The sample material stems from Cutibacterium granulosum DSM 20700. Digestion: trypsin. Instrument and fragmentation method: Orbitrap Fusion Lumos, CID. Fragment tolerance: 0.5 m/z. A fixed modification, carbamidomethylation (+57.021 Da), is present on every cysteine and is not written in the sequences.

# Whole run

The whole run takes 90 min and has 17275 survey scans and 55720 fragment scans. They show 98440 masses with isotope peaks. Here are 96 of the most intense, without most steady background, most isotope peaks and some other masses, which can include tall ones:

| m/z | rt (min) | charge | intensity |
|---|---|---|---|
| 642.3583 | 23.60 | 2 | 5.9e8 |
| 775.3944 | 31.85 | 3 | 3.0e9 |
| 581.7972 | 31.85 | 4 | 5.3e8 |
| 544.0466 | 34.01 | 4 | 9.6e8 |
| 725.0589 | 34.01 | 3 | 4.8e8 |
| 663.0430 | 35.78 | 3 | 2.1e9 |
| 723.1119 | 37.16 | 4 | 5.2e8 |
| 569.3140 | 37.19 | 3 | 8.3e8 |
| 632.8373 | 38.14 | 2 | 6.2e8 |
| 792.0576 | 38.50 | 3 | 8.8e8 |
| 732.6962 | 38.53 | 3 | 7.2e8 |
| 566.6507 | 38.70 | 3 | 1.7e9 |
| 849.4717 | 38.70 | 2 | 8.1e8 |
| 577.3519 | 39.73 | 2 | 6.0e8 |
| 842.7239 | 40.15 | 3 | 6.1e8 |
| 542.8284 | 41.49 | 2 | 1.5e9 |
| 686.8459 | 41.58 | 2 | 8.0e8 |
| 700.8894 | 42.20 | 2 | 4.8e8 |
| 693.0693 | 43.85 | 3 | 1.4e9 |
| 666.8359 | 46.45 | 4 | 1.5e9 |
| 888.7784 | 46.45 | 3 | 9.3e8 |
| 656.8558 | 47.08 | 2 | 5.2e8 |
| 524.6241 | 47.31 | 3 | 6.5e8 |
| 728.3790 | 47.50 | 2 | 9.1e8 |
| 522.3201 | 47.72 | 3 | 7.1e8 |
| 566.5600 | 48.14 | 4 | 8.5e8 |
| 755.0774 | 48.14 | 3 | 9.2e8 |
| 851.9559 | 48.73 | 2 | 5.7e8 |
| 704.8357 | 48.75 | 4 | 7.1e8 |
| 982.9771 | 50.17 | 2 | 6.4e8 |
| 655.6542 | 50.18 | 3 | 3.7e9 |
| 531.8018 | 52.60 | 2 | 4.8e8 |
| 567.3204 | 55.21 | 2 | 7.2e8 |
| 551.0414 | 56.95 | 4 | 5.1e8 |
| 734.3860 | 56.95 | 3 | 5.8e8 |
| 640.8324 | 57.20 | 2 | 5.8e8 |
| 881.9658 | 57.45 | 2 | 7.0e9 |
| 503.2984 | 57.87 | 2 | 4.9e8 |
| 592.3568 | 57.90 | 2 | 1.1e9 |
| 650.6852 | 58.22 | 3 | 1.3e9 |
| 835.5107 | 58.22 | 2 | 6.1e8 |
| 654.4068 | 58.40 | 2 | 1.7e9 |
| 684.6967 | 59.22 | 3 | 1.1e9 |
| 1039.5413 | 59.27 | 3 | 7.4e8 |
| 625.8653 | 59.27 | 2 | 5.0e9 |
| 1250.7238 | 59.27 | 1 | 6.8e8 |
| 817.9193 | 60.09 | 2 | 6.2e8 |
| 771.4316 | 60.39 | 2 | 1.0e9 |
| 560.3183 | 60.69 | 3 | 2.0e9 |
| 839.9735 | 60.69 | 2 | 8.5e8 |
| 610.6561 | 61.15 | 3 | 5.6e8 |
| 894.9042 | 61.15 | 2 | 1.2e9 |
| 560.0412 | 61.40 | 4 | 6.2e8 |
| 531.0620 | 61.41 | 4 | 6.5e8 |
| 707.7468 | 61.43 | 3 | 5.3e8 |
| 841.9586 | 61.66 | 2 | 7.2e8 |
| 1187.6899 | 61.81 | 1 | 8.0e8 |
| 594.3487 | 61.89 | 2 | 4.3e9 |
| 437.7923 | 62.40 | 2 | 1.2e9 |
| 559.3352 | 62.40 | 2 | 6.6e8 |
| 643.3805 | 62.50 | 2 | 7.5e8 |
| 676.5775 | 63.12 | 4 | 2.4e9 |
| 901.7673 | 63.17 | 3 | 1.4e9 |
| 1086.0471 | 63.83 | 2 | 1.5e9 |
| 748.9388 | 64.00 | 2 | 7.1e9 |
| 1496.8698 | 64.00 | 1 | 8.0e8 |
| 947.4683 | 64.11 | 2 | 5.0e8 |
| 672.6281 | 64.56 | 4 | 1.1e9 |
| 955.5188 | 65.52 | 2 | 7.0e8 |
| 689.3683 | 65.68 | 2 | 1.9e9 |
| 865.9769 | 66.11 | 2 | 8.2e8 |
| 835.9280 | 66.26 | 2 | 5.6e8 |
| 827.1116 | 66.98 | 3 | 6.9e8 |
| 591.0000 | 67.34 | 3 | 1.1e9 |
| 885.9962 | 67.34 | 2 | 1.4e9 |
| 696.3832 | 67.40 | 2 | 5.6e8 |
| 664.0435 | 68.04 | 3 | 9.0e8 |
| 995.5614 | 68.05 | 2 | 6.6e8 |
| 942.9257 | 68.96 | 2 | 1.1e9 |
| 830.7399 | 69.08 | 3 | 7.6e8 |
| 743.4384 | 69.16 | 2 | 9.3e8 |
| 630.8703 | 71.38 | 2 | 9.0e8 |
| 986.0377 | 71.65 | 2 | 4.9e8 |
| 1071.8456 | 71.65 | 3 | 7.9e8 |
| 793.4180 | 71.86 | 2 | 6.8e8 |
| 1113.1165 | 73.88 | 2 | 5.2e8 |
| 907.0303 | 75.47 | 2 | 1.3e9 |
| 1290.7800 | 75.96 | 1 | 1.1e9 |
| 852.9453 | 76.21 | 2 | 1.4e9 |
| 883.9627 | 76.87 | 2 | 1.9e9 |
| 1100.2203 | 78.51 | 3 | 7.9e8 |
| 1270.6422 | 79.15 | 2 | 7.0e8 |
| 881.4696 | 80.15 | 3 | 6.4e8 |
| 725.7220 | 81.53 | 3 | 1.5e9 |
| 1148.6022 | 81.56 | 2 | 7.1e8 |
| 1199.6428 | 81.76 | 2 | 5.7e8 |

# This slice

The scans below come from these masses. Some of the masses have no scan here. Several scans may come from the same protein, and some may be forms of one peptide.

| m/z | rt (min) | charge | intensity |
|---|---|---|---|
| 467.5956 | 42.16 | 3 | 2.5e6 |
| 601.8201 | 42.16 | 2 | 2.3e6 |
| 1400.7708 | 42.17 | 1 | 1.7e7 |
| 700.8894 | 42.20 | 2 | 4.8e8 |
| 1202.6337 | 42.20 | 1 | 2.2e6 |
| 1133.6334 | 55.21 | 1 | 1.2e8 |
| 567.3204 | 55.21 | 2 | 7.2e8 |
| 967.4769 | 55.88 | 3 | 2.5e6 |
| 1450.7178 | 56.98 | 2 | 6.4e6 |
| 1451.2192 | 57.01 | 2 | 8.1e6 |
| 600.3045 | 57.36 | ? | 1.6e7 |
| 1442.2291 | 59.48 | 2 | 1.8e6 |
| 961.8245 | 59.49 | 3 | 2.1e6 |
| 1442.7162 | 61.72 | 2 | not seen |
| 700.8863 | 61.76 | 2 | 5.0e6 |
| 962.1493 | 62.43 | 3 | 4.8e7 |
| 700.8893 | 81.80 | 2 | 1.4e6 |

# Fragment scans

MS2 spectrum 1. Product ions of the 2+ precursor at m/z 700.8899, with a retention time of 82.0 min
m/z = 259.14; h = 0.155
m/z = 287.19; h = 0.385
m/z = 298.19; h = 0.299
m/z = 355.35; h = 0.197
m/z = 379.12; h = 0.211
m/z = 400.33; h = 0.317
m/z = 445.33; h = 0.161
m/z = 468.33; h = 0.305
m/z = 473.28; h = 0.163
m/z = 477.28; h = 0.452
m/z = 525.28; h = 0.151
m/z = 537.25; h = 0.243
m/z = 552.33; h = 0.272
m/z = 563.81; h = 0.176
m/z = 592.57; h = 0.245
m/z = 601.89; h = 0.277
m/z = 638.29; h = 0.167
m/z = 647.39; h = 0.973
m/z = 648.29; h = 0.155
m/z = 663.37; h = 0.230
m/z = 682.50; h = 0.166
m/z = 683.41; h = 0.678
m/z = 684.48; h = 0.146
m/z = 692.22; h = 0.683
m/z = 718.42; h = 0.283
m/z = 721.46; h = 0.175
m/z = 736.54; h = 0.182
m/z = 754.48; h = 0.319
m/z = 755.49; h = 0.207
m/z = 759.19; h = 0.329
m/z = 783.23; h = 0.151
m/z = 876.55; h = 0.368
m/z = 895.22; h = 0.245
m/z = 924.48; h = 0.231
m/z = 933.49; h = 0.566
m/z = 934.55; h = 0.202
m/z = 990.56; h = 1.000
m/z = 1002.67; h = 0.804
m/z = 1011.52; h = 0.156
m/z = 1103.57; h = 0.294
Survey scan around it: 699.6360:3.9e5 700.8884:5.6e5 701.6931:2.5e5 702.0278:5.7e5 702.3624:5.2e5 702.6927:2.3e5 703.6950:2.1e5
Identified fragments: 298.19 [b3], 468.33 [b5], 477.28 [y4], 525.28 [b6], 552.33 [y12++], 601.89 [y13++], 647.39 [y6], 648.29 [y6 M+1], 683.41 [b8], 684.48 [b8 M+1], 692.22 [p-H2O++], 718.42 [y7], 736.54 [b9-H2O], 754.48 [b9], 876.55 [y9], 924.48 [b11], 933.49 [y10], 934.55 [y10 M+1], 990.56 [y11], 1103.57 [y12]
Top candidate: VVVLGGGTAGLCAAR
Chance of being right: 99%
Source protein: Alanine dehydrogenase (H641_02918, U1F0M3)

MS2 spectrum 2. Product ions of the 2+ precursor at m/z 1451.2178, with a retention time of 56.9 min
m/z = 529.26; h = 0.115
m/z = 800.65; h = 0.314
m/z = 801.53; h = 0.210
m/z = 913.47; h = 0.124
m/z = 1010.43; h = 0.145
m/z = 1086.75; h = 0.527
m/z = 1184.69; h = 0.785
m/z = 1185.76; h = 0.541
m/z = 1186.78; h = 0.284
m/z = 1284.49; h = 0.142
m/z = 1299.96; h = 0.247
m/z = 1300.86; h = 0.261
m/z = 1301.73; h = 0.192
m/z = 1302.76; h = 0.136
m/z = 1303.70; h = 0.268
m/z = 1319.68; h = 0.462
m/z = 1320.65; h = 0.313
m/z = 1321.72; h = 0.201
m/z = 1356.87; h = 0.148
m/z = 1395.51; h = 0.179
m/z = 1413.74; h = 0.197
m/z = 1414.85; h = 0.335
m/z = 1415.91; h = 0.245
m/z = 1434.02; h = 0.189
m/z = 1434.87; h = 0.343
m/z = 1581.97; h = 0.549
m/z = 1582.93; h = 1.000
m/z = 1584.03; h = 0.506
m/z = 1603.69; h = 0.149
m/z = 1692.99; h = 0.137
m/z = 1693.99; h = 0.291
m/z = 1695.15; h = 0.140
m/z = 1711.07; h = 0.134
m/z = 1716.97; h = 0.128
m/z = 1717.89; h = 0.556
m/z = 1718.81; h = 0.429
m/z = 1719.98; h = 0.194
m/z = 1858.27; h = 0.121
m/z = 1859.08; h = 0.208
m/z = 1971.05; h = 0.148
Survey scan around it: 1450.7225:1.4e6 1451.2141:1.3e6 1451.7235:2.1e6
Identified fragments: 529.26 [b5], 800.65 [y10], 801.53 [y10 M+1], 913.47 [y11 or b9-H2O], 1184.69 [y14], 1185.76 [y14 M+1], 1299.96 [y15], 1319.68 [b12], 1320.65 [b12 M+1], 1356.87 [y16], 1413.74 [y17], 1581.97 [y19], 1692.99 [y20-NH3], 1716.97 [b17], 1971.05 [b20-NH3]
Top candidate: LSTQVGANCLM[+15.9949]QPAGGN[+0.9840]GTLLGGASGVAPGK isolated at M+1
Chance of being right: 75%
Other possibilities: LSTQVGANCLM[+15.9949]Q[+0.9840]PAGGN[+0.9840]GTLLGGASGVAPGK (10%); LSTQVGAN[+0.9840]CLM[+15.9949]QPAGGN[+0.9840]GTLLGGASGVAPGK (5%); other (10%)
Source protein: Alanine dehydrogenase (H641_02918, U1F0M3)

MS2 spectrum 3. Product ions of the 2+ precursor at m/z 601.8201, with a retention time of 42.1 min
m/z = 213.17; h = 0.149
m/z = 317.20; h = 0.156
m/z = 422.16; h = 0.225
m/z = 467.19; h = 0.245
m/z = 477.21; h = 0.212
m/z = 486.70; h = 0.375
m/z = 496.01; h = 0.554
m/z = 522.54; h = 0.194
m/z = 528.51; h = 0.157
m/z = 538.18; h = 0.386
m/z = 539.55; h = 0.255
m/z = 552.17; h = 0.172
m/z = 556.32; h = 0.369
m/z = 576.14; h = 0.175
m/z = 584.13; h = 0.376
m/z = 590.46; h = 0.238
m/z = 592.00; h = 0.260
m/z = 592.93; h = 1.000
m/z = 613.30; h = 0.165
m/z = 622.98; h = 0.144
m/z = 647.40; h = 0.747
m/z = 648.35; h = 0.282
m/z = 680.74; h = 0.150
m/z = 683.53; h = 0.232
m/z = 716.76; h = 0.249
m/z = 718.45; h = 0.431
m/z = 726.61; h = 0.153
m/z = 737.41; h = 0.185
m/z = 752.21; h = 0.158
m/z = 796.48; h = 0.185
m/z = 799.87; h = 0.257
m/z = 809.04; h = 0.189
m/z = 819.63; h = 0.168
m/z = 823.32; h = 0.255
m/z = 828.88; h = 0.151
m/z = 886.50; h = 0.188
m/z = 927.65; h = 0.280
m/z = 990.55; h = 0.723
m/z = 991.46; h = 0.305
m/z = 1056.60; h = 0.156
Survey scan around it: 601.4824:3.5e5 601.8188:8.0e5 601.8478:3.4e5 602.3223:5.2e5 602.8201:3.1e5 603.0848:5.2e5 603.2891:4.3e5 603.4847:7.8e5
Compared with scan 1, this peptide measures about 198.14 Da lighter. Recurring here: that scan's y4, y6, y7 and y11. Shifted by that mass: scan 1's b9 to 556.32 (b7 here), b11 to 726.61 (b9 here).
Identified fragments: 213.17 [b2], 317.20 [y3], 477.21 [y4], 496.01 [y11++], 556.32 [b7], 590.46 [y5], 592.93 [p-H2O++], 613.30 [b8], 647.40 [y6], 648.35 [y6 M+1], 718.45 [y7], 726.61 [b9], 886.50 [b10], 990.55 [y11], 991.46 [y11 M+1]
Top candidate: VLGGGTAGLCAAR
Chance of being right: 99%
Source protein: Alanine dehydrogenase (H641_02918, U1F0M3)

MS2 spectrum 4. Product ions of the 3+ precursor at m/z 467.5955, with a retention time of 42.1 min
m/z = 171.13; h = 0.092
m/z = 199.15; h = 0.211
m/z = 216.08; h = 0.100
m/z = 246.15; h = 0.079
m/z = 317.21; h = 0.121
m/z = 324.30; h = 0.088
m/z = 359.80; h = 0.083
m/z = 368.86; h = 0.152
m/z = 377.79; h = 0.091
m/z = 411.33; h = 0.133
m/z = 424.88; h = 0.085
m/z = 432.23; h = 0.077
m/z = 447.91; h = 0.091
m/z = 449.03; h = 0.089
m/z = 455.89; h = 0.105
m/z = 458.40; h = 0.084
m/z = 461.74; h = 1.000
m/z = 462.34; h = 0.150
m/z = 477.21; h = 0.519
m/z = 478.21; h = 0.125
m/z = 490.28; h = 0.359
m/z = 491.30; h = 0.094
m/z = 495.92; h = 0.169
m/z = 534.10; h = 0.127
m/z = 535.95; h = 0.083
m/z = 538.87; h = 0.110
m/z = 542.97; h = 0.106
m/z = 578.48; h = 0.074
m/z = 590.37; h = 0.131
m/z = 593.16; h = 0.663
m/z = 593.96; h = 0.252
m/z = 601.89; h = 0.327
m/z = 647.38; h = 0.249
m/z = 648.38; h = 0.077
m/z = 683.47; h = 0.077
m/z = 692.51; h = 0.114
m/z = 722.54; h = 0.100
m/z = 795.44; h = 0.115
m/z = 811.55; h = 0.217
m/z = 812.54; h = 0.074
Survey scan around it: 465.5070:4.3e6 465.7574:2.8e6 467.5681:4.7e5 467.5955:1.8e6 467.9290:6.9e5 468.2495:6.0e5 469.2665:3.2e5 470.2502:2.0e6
Same neutral mass as scan 1, in a different charge state, but 40 min earlier. The peaks in common include that scan's b8, y4, y6 and y13++.
Identified fragments: 171.13 [a2], 199.15 [b2], 246.15 [y2], 317.21 [y3], 324.30 [y6++], 359.80 [y7++], 368.86 [b9-H2O++], 377.79 [b9++], 411.33 [b4], 458.40 [y10-H2O++], 461.74 [p-H2O+++], 477.21 [y4], 478.21 [y4 M+1], 495.92 [y11++], 542.97 [b12++], 578.48 [b13++], 590.37 [y5], 601.89 [y13++], 647.38 [y6], 648.38 [y6 M+1], 683.47 [b8], 811.55 [b10], 812.54 [b10 M+1]
Top candidate: VVVLGGGTAGLCAAR
Chance of being right: 99%
Source protein: Alanine dehydrogenase (H641_02918, U1F0M3)

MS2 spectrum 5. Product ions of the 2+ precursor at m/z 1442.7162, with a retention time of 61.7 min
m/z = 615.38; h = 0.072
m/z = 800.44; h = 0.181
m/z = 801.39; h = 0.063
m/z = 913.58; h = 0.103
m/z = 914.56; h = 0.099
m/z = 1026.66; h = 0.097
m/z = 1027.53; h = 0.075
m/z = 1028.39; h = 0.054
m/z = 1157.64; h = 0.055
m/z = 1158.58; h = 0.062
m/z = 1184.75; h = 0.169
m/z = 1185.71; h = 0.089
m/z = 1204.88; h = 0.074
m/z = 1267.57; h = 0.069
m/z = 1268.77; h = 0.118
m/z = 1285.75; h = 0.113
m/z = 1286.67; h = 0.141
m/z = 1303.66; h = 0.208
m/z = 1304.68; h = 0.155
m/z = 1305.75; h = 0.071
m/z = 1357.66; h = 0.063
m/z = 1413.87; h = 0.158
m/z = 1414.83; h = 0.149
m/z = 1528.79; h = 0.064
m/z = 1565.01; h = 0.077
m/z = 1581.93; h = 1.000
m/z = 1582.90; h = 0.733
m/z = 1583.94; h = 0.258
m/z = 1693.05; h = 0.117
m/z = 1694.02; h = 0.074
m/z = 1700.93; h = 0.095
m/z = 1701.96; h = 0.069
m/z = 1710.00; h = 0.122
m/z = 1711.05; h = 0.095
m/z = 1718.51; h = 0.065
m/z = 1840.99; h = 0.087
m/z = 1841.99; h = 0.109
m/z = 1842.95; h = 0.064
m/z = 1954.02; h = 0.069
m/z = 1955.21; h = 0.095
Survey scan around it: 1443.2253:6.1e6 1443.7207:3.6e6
Identified fragments: 615.38 [y7], 800.44 [y10], 801.39 [y10 M+1], 913.58 [y11], 1026.66 [y12], 1157.64 [b11-H2O], 1158.58 [b11-NH3], 1184.75 [y14], 1185.71 [y14 M+1], 1285.75 [b12-H2O], 1286.67 [b12-NH3], 1303.66 [b12], 1304.68 [b12 M+1], 1413.87 [y17], 1414.83 [y17 M+1], 1528.79 [b15], 1565.01 [y19-NH3], 1581.93 [y19], 1582.90 [y19 M+1], 1700.93 [b17], 1701.96 [b17 M+1], 1710.00 [y20], 1711.05 [y20 M+1], 1840.99 [y21], 1841.99 [b19-NH3], 1842.95 [b19-NH3 M+1]
Top candidate: LSTQVGANCLMQPAGGN[+0.9840]GTLLGGASGVAPGK
Chance of being right: 85%
Other possibilities: other (15%)
Source protein: Alanine dehydrogenase (H641_02918, U1F0M3)

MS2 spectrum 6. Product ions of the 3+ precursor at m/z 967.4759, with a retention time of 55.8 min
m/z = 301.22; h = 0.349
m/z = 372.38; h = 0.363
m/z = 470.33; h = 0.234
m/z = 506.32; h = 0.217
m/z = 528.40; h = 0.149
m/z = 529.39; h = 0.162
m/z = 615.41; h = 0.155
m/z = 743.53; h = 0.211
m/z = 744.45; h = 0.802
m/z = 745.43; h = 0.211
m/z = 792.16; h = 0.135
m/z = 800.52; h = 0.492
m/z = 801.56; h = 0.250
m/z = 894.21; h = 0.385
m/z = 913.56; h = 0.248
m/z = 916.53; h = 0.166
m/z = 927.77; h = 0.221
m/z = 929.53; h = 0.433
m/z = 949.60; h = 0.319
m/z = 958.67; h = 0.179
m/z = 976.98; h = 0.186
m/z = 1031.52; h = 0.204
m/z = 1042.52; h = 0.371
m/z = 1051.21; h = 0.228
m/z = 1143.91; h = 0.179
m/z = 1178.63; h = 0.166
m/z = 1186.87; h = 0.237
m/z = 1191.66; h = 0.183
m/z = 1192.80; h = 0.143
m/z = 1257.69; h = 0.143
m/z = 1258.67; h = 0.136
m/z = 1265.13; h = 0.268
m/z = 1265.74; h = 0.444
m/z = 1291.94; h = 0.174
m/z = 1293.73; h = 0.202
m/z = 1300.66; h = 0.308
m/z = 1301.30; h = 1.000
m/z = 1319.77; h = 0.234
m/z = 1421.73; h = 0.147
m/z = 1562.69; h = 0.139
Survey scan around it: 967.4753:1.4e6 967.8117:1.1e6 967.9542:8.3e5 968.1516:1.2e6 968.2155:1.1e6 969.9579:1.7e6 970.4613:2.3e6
Relative to scan 5, the neutral mass is about 15.99 Da heavier. Shared peaks include scan 5's y7, y10 and y11. Moved by the same mass: scan 5's b12 to 1319.77.
Identified fragments: 301.22 [y3], 372.38 [y4], 528.40 [y6], 529.39 [b5], 615.41 [y7], 743.53 [y9], 744.45 [b14++], 800.52 [y10], 913.56 [y11], 1051.21 [b21++], 1143.91 [b24++], 1186.87 [y26++], 1191.66 [b11], 1192.80 [b11 M+1], 1265.13 [b27++], 1319.77 [b12]
Top candidate: LSTQVGANCLM[+15.9949]QPAGGN[+0.9840]GTLLGGASGVAPGK
Chance of being right: 80%
Other possibilities: other (20%)
Source protein: Alanine dehydrogenase (H641_02918, U1F0M3), if the peptide is right

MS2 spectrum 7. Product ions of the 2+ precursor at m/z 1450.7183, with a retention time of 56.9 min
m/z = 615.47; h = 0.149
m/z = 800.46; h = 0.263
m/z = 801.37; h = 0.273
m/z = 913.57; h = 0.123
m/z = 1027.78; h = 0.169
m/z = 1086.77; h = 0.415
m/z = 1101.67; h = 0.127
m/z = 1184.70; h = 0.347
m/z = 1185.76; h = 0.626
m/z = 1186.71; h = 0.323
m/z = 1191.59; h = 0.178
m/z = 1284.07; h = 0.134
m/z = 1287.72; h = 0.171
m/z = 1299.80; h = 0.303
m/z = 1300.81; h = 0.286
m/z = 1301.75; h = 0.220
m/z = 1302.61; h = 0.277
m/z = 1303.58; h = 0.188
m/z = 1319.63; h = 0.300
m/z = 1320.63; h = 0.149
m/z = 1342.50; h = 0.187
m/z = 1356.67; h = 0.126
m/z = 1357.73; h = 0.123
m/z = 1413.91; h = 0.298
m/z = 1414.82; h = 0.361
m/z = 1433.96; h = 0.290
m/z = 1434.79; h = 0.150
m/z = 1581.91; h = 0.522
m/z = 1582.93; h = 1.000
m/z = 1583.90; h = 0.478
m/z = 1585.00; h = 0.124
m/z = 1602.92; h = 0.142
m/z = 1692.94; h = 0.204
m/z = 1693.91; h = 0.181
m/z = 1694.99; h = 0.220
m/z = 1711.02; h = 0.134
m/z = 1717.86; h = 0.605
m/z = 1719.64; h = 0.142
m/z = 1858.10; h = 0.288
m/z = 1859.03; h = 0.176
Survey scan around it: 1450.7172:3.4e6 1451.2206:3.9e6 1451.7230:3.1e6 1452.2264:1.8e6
Compared with scan 5, the neutral mass is about 16.00 Da heavier. Shared peaks include scan 5's y7, y10, y11, y14, y17 and y19. Shifted by that mass: that scan's b12 to 1319.63.
Identified fragments: 615.47 [y7], 800.46 [y10], 913.57 [y11], 1184.70 [y14], 1191.59 [b11], 1299.80 [y15], 1300.81 [y15 M+1], 1302.61 [b12-NH3], 1303.58 [b12-NH3 M+1], 1319.63 [b12], 1320.63 [b12 M+1], 1356.67 [y16], 1357.73 [y16 M+1], 1413.91 [y17], 1581.91 [y19], 1692.94 [y20-NH3], 1693.91 [y20-NH3 M+1]
Top candidate: LSTQVGANCLM[+15.9949]QPAGGN[+0.9840]GTLLGGASGVAPGK
Chance of being right: 65%
Other possibilities: other (35%)
Source protein: Alanine dehydrogenase (H641_02918, U1F0M3), if the peptide is right

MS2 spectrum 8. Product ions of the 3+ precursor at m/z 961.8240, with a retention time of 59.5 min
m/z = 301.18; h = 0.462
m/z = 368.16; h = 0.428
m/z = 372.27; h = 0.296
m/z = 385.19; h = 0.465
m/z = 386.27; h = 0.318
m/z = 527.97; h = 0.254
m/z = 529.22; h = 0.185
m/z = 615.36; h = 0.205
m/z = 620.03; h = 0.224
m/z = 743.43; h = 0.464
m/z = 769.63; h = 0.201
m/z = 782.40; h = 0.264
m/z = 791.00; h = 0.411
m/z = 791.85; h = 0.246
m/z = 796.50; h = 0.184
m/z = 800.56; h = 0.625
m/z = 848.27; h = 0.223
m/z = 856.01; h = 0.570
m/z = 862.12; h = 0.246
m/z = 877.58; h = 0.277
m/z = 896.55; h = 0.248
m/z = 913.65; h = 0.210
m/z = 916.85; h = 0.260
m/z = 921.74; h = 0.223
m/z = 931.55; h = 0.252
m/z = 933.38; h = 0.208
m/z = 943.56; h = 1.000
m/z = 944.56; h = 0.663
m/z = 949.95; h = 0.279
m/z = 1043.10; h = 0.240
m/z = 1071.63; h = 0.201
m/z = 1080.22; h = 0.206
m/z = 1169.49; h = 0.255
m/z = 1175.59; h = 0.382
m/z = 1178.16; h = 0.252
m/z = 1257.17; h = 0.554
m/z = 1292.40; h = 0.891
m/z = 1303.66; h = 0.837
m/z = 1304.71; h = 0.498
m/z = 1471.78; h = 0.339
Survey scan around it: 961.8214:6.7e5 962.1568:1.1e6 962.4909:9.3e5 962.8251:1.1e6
Relative to scan 5, the neutral mass is about 0.97 Da lighter. Shared peaks include scan 5's b12, y7, y10 and y11.
Identified fragments: 301.18 [y3], 372.27 [y4], 615.36 [y7], 743.43 [y9], 791.00 [y19++], 800.56 [y10], 896.55 [y11-NH3], 913.65 [y11], 931.55 [b9], 1175.59 [b11], 1178.16 [y26++], 1292.40 [b28++], 1303.66 [b12], 1304.71 [b12 M+1], 1471.78 [b14]
Top candidate: LSTQVGANCLMQPAGGNGTLLGGASGVAPGK
Chance of being right: 90%
Source protein: Alanine dehydrogenase (H641_02918, U1F0M3)

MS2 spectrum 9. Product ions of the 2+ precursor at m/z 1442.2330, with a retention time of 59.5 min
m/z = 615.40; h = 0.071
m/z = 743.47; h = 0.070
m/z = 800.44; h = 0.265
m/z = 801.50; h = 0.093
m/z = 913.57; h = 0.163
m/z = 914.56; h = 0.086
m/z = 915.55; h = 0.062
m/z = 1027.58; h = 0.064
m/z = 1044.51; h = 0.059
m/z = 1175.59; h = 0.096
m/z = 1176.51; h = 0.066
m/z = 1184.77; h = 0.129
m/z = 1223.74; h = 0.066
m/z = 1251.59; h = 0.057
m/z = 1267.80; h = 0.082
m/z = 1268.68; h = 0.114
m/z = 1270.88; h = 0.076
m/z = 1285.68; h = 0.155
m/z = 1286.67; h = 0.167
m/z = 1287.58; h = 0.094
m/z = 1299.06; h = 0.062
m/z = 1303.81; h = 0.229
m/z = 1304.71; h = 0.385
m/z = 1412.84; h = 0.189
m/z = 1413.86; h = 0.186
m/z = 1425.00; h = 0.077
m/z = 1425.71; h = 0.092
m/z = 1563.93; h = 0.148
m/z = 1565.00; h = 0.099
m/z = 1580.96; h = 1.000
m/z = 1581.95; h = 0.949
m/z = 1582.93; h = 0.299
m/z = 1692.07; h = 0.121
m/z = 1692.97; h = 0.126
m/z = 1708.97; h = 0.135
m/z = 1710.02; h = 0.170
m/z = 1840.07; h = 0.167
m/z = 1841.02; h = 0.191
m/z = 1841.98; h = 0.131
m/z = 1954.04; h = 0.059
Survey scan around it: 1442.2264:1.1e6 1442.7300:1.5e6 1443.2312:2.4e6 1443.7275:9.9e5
Same neutral mass as scan 8, in a different charge state and at about the same time. Recurring here: that scan's b11, b12, y7, y10 and y11.
Identified fragments: 615.40 [y7], 800.44 [y10], 801.50 [y10 M+1], 913.57 [y11], 1027.58 [b10-NH3], 1044.51 [b10], 1175.59 [b11], 1176.51 [b11 M+1], 1184.77 [y14], 1285.68 [b12-H2O], 1286.67 [b12-NH3], 1287.58 [b12-NH3 M+1], 1303.81 [b12], 1412.84 [y17], 1413.86 [y17 M+1], 1563.93 [y19-NH3], 1565.00 [y19-NH3 M+1], 1580.96 [y19], 1581.95 [y19 M+1], 1708.97 [y20], 1710.02 [y20 M+1], 1840.07 [y21], 1841.02 [y21 M+1], 1954.04 [b20-NH3]
Top candidate: LSTQVGANCLMQPAGGNGTLLGGASGVAPGK
Chance of being right: 90%
Source protein: Alanine dehydrogenase (H641_02918, U1F0M3)

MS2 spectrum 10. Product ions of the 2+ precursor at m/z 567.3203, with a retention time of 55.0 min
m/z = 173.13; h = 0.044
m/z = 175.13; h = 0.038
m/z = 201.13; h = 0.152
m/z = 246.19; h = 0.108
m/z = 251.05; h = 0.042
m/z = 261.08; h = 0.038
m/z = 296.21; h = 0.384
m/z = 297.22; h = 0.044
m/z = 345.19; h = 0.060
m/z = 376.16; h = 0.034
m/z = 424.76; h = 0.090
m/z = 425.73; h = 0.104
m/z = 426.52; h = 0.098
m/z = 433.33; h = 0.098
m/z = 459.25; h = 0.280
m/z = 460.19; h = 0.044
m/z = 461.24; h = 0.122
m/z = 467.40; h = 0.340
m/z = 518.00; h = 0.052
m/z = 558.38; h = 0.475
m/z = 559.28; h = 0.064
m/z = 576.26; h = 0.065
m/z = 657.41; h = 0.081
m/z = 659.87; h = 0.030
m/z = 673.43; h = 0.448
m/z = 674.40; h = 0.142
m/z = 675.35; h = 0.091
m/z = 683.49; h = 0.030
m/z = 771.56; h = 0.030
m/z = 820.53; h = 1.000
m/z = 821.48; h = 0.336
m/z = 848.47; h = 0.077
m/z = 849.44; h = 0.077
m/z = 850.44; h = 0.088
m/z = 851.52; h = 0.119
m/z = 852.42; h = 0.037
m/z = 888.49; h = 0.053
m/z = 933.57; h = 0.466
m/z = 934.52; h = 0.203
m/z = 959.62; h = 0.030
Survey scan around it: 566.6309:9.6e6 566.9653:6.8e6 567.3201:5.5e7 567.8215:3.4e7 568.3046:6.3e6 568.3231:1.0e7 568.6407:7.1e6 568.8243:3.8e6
Identified fragments: 173.13 [a2], 175.13 [y1], 201.13 [b2], 246.19 [y2], 296.21 [b3-H2O], 345.19 [y3], 433.33 [a4], 459.25 [y4], 460.19 [y4 M+1], 461.24 [b4], 467.40 [y8++], 518.00 [y9++], 576.26 [b5], 657.41 [b6-H2O], 673.43 [y6], 674.40 [y6 M+1], 771.56 [b7-H2O], 820.53 [y7], 821.48 [y7 M+1], 888.49 [b8], 933.57 [y8], 934.52 [y8 M+1], 959.62 [b9]
Top candidate: VTIFDVNVAR
Chance of being right: 99%
Source protein: Alanine dehydrogenase (H641_02918, U1F0M3)

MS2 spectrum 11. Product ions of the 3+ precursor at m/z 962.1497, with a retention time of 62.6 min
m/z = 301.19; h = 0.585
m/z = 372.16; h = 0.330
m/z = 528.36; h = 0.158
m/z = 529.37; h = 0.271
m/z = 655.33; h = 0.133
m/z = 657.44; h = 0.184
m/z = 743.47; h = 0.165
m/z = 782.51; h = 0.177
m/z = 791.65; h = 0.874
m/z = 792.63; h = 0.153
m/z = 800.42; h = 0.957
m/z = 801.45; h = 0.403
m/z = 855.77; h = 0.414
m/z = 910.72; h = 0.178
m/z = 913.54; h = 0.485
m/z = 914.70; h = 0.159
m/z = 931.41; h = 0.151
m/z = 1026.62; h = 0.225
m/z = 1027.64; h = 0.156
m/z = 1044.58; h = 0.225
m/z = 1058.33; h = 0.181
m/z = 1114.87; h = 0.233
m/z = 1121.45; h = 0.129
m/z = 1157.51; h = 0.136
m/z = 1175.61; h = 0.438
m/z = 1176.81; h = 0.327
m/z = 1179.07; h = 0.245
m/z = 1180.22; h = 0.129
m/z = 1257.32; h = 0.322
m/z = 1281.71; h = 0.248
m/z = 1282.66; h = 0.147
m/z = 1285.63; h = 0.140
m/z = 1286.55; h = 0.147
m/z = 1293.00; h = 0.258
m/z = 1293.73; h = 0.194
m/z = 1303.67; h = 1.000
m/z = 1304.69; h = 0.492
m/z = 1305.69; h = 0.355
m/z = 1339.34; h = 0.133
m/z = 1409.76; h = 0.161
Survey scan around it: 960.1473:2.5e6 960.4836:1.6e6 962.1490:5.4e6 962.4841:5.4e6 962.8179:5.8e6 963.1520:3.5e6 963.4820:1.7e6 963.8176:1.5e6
The same neutral mass as scan 5, in a different charge state. Recurring here: that scan's b12, y10, y11 and y12.
Identified fragments: 301.19 [y3], 372.16 [y4], 528.36 [y6], 529.37 [b5], 657.44 [b7], 743.47 [y9], 782.51 [y19-H2O++ or y10-H2O], 791.65 [y19++], 800.42 [y10], 801.45 [y10 M+1], 855.77 [y20++], 913.54 [y11], 914.70 [y11 M+1], 931.41 [b9], 1026.62 [y12], 1027.64 [y12 M+1], 1044.58 [b10], 1114.87 [y24++], 1157.51 [b11-H2O], 1175.61 [b11], 1176.81 [b11 M+1], 1179.07 [b25++ or y26++], 1257.32 [b27++], 1281.71 [y15-H2O], 1282.66 [y15-H2O M+1], 1285.63 [b12-H2O], 1286.55 [b12-NH3], 1293.00 [b28++], 1303.67 [b12], 1304.69 [b12 M+1]
Top candidate: LSTQVGANCLMQPAGGN[+0.9840]GTLLGGASGVAPGK
Chance of being right: 80%
Other possibilities: other (20%)
Source protein: Alanine dehydrogenase (H641_02918, U1F0M3), if the peptide is right

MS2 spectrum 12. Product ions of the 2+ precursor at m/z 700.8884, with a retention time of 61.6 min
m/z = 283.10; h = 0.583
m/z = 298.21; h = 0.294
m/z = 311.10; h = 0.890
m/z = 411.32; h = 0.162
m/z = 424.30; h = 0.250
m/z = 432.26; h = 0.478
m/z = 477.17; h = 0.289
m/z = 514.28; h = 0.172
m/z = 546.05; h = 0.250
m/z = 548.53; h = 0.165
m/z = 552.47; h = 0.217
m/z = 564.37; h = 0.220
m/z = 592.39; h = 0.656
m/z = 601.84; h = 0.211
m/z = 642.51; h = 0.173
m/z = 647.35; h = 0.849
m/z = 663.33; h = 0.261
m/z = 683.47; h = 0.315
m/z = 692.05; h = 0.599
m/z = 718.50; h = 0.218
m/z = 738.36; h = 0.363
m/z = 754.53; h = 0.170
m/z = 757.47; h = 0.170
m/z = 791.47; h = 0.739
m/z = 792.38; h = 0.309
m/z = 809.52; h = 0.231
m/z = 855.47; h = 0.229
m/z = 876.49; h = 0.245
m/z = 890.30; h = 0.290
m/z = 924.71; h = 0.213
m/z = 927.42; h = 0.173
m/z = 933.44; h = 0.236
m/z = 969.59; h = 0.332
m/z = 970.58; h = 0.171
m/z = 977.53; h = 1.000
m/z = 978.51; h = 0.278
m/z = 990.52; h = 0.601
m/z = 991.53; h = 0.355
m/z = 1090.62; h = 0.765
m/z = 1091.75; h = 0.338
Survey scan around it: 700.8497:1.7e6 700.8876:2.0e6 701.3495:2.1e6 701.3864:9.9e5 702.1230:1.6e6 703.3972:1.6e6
The same neutral mass as scan 4, in a different charge state, but 20 min later. Shared peaks include scan 4's b4, b8, y4, y6 and y13++.
Identified fragments: 298.21 [b3], 411.32 [b4], 477.17 [y4], 552.47 [y12++], 564.37 [b7-H2O], 601.84 [y13++], 642.51 [y14-H2O++], 647.35 [y6], 683.47 [b8], 692.05 [p-H2O++], 718.50 [y7], 754.53 [b9], 876.49 [y9], 924.71 [b11], 933.44 [y10], 990.52 [y11], 991.53 [y11 M+1]
Top candidate: VVVLGGGTAGLCAAR
Chance of being right: 99%
Source protein: Alanine dehydrogenase (H641_02918, U1F0M3)

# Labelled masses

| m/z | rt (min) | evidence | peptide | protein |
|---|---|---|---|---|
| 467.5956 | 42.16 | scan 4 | VVVLGGGTAGLCAAR | Alanine dehydrogenase (U1F0M3) |
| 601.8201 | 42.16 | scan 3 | VLGGGTAGLCAAR | Alanine dehydrogenase (U1F0M3) |
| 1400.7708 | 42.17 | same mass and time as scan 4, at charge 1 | VVVLGGGTAGLCAAR | Alanine dehydrogenase (U1F0M3) |
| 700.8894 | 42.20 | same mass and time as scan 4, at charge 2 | VVVLGGGTAGLCAAR | Alanine dehydrogenase (U1F0M3) |
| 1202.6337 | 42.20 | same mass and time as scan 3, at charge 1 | VLGGGTAGLCAAR | Alanine dehydrogenase (U1F0M3) |
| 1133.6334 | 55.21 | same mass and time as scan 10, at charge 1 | VTIFDVNVAR | Alanine dehydrogenase (U1F0M3) |
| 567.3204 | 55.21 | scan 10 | VTIFDVNVAR | Alanine dehydrogenase (U1F0M3) |
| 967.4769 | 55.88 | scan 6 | LSTQVGANCLM[+15.9949]QPAGGN[+0.9840]GTLLGGASGVAPGK (uncertain) | Alanine dehydrogenase (U1F0M3), if the peptide is right |
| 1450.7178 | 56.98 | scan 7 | LSTQVGANCLM[+15.9949]QPAGGN[+0.9840]GTLLGGASGVAPGK (uncertain) | Alanine dehydrogenase (U1F0M3), if the peptide is right |
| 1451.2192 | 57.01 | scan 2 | LSTQVGANCLM[+15.9949]QPAGGN[+0.9840]GTLLGGASGVAPGK isolated at M+1 (modification uncertain) | Alanine dehydrogenase (U1F0M3) |
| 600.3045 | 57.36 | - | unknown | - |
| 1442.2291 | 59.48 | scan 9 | LSTQVGANCLMQPAGGNGTLLGGASGVAPGK | Alanine dehydrogenase (U1F0M3) |
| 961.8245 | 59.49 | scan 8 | LSTQVGANCLMQPAGGNGTLLGGASGVAPGK | Alanine dehydrogenase (U1F0M3) |
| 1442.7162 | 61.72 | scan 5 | LSTQVGANCLMQPAGGN[+0.9840]GTLLGGASGVAPGK | Alanine dehydrogenase (U1F0M3) |
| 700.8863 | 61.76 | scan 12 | VVVLGGGTAGLCAAR | Alanine dehydrogenase (U1F0M3) |
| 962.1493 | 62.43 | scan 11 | LSTQVGANCLMQPAGGN[+0.9840]GTLLGGASGVAPGK (uncertain) | Alanine dehydrogenase (U1F0M3), if the peptide is right |
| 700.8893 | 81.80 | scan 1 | VVVLGGGTAGLCAAR | Alanine dehydrogenase (U1F0M3) |

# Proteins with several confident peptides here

- Scans 1, 2, 3, 4, 5, 8, 9, 10 and 12: 4 peptides of Alanine dehydrogenase (H641_02918, U1F0M3). These scans cover residues 140-185 and 194-203 of its 371 residues. Scans 6, 7 and 11 may belong here too.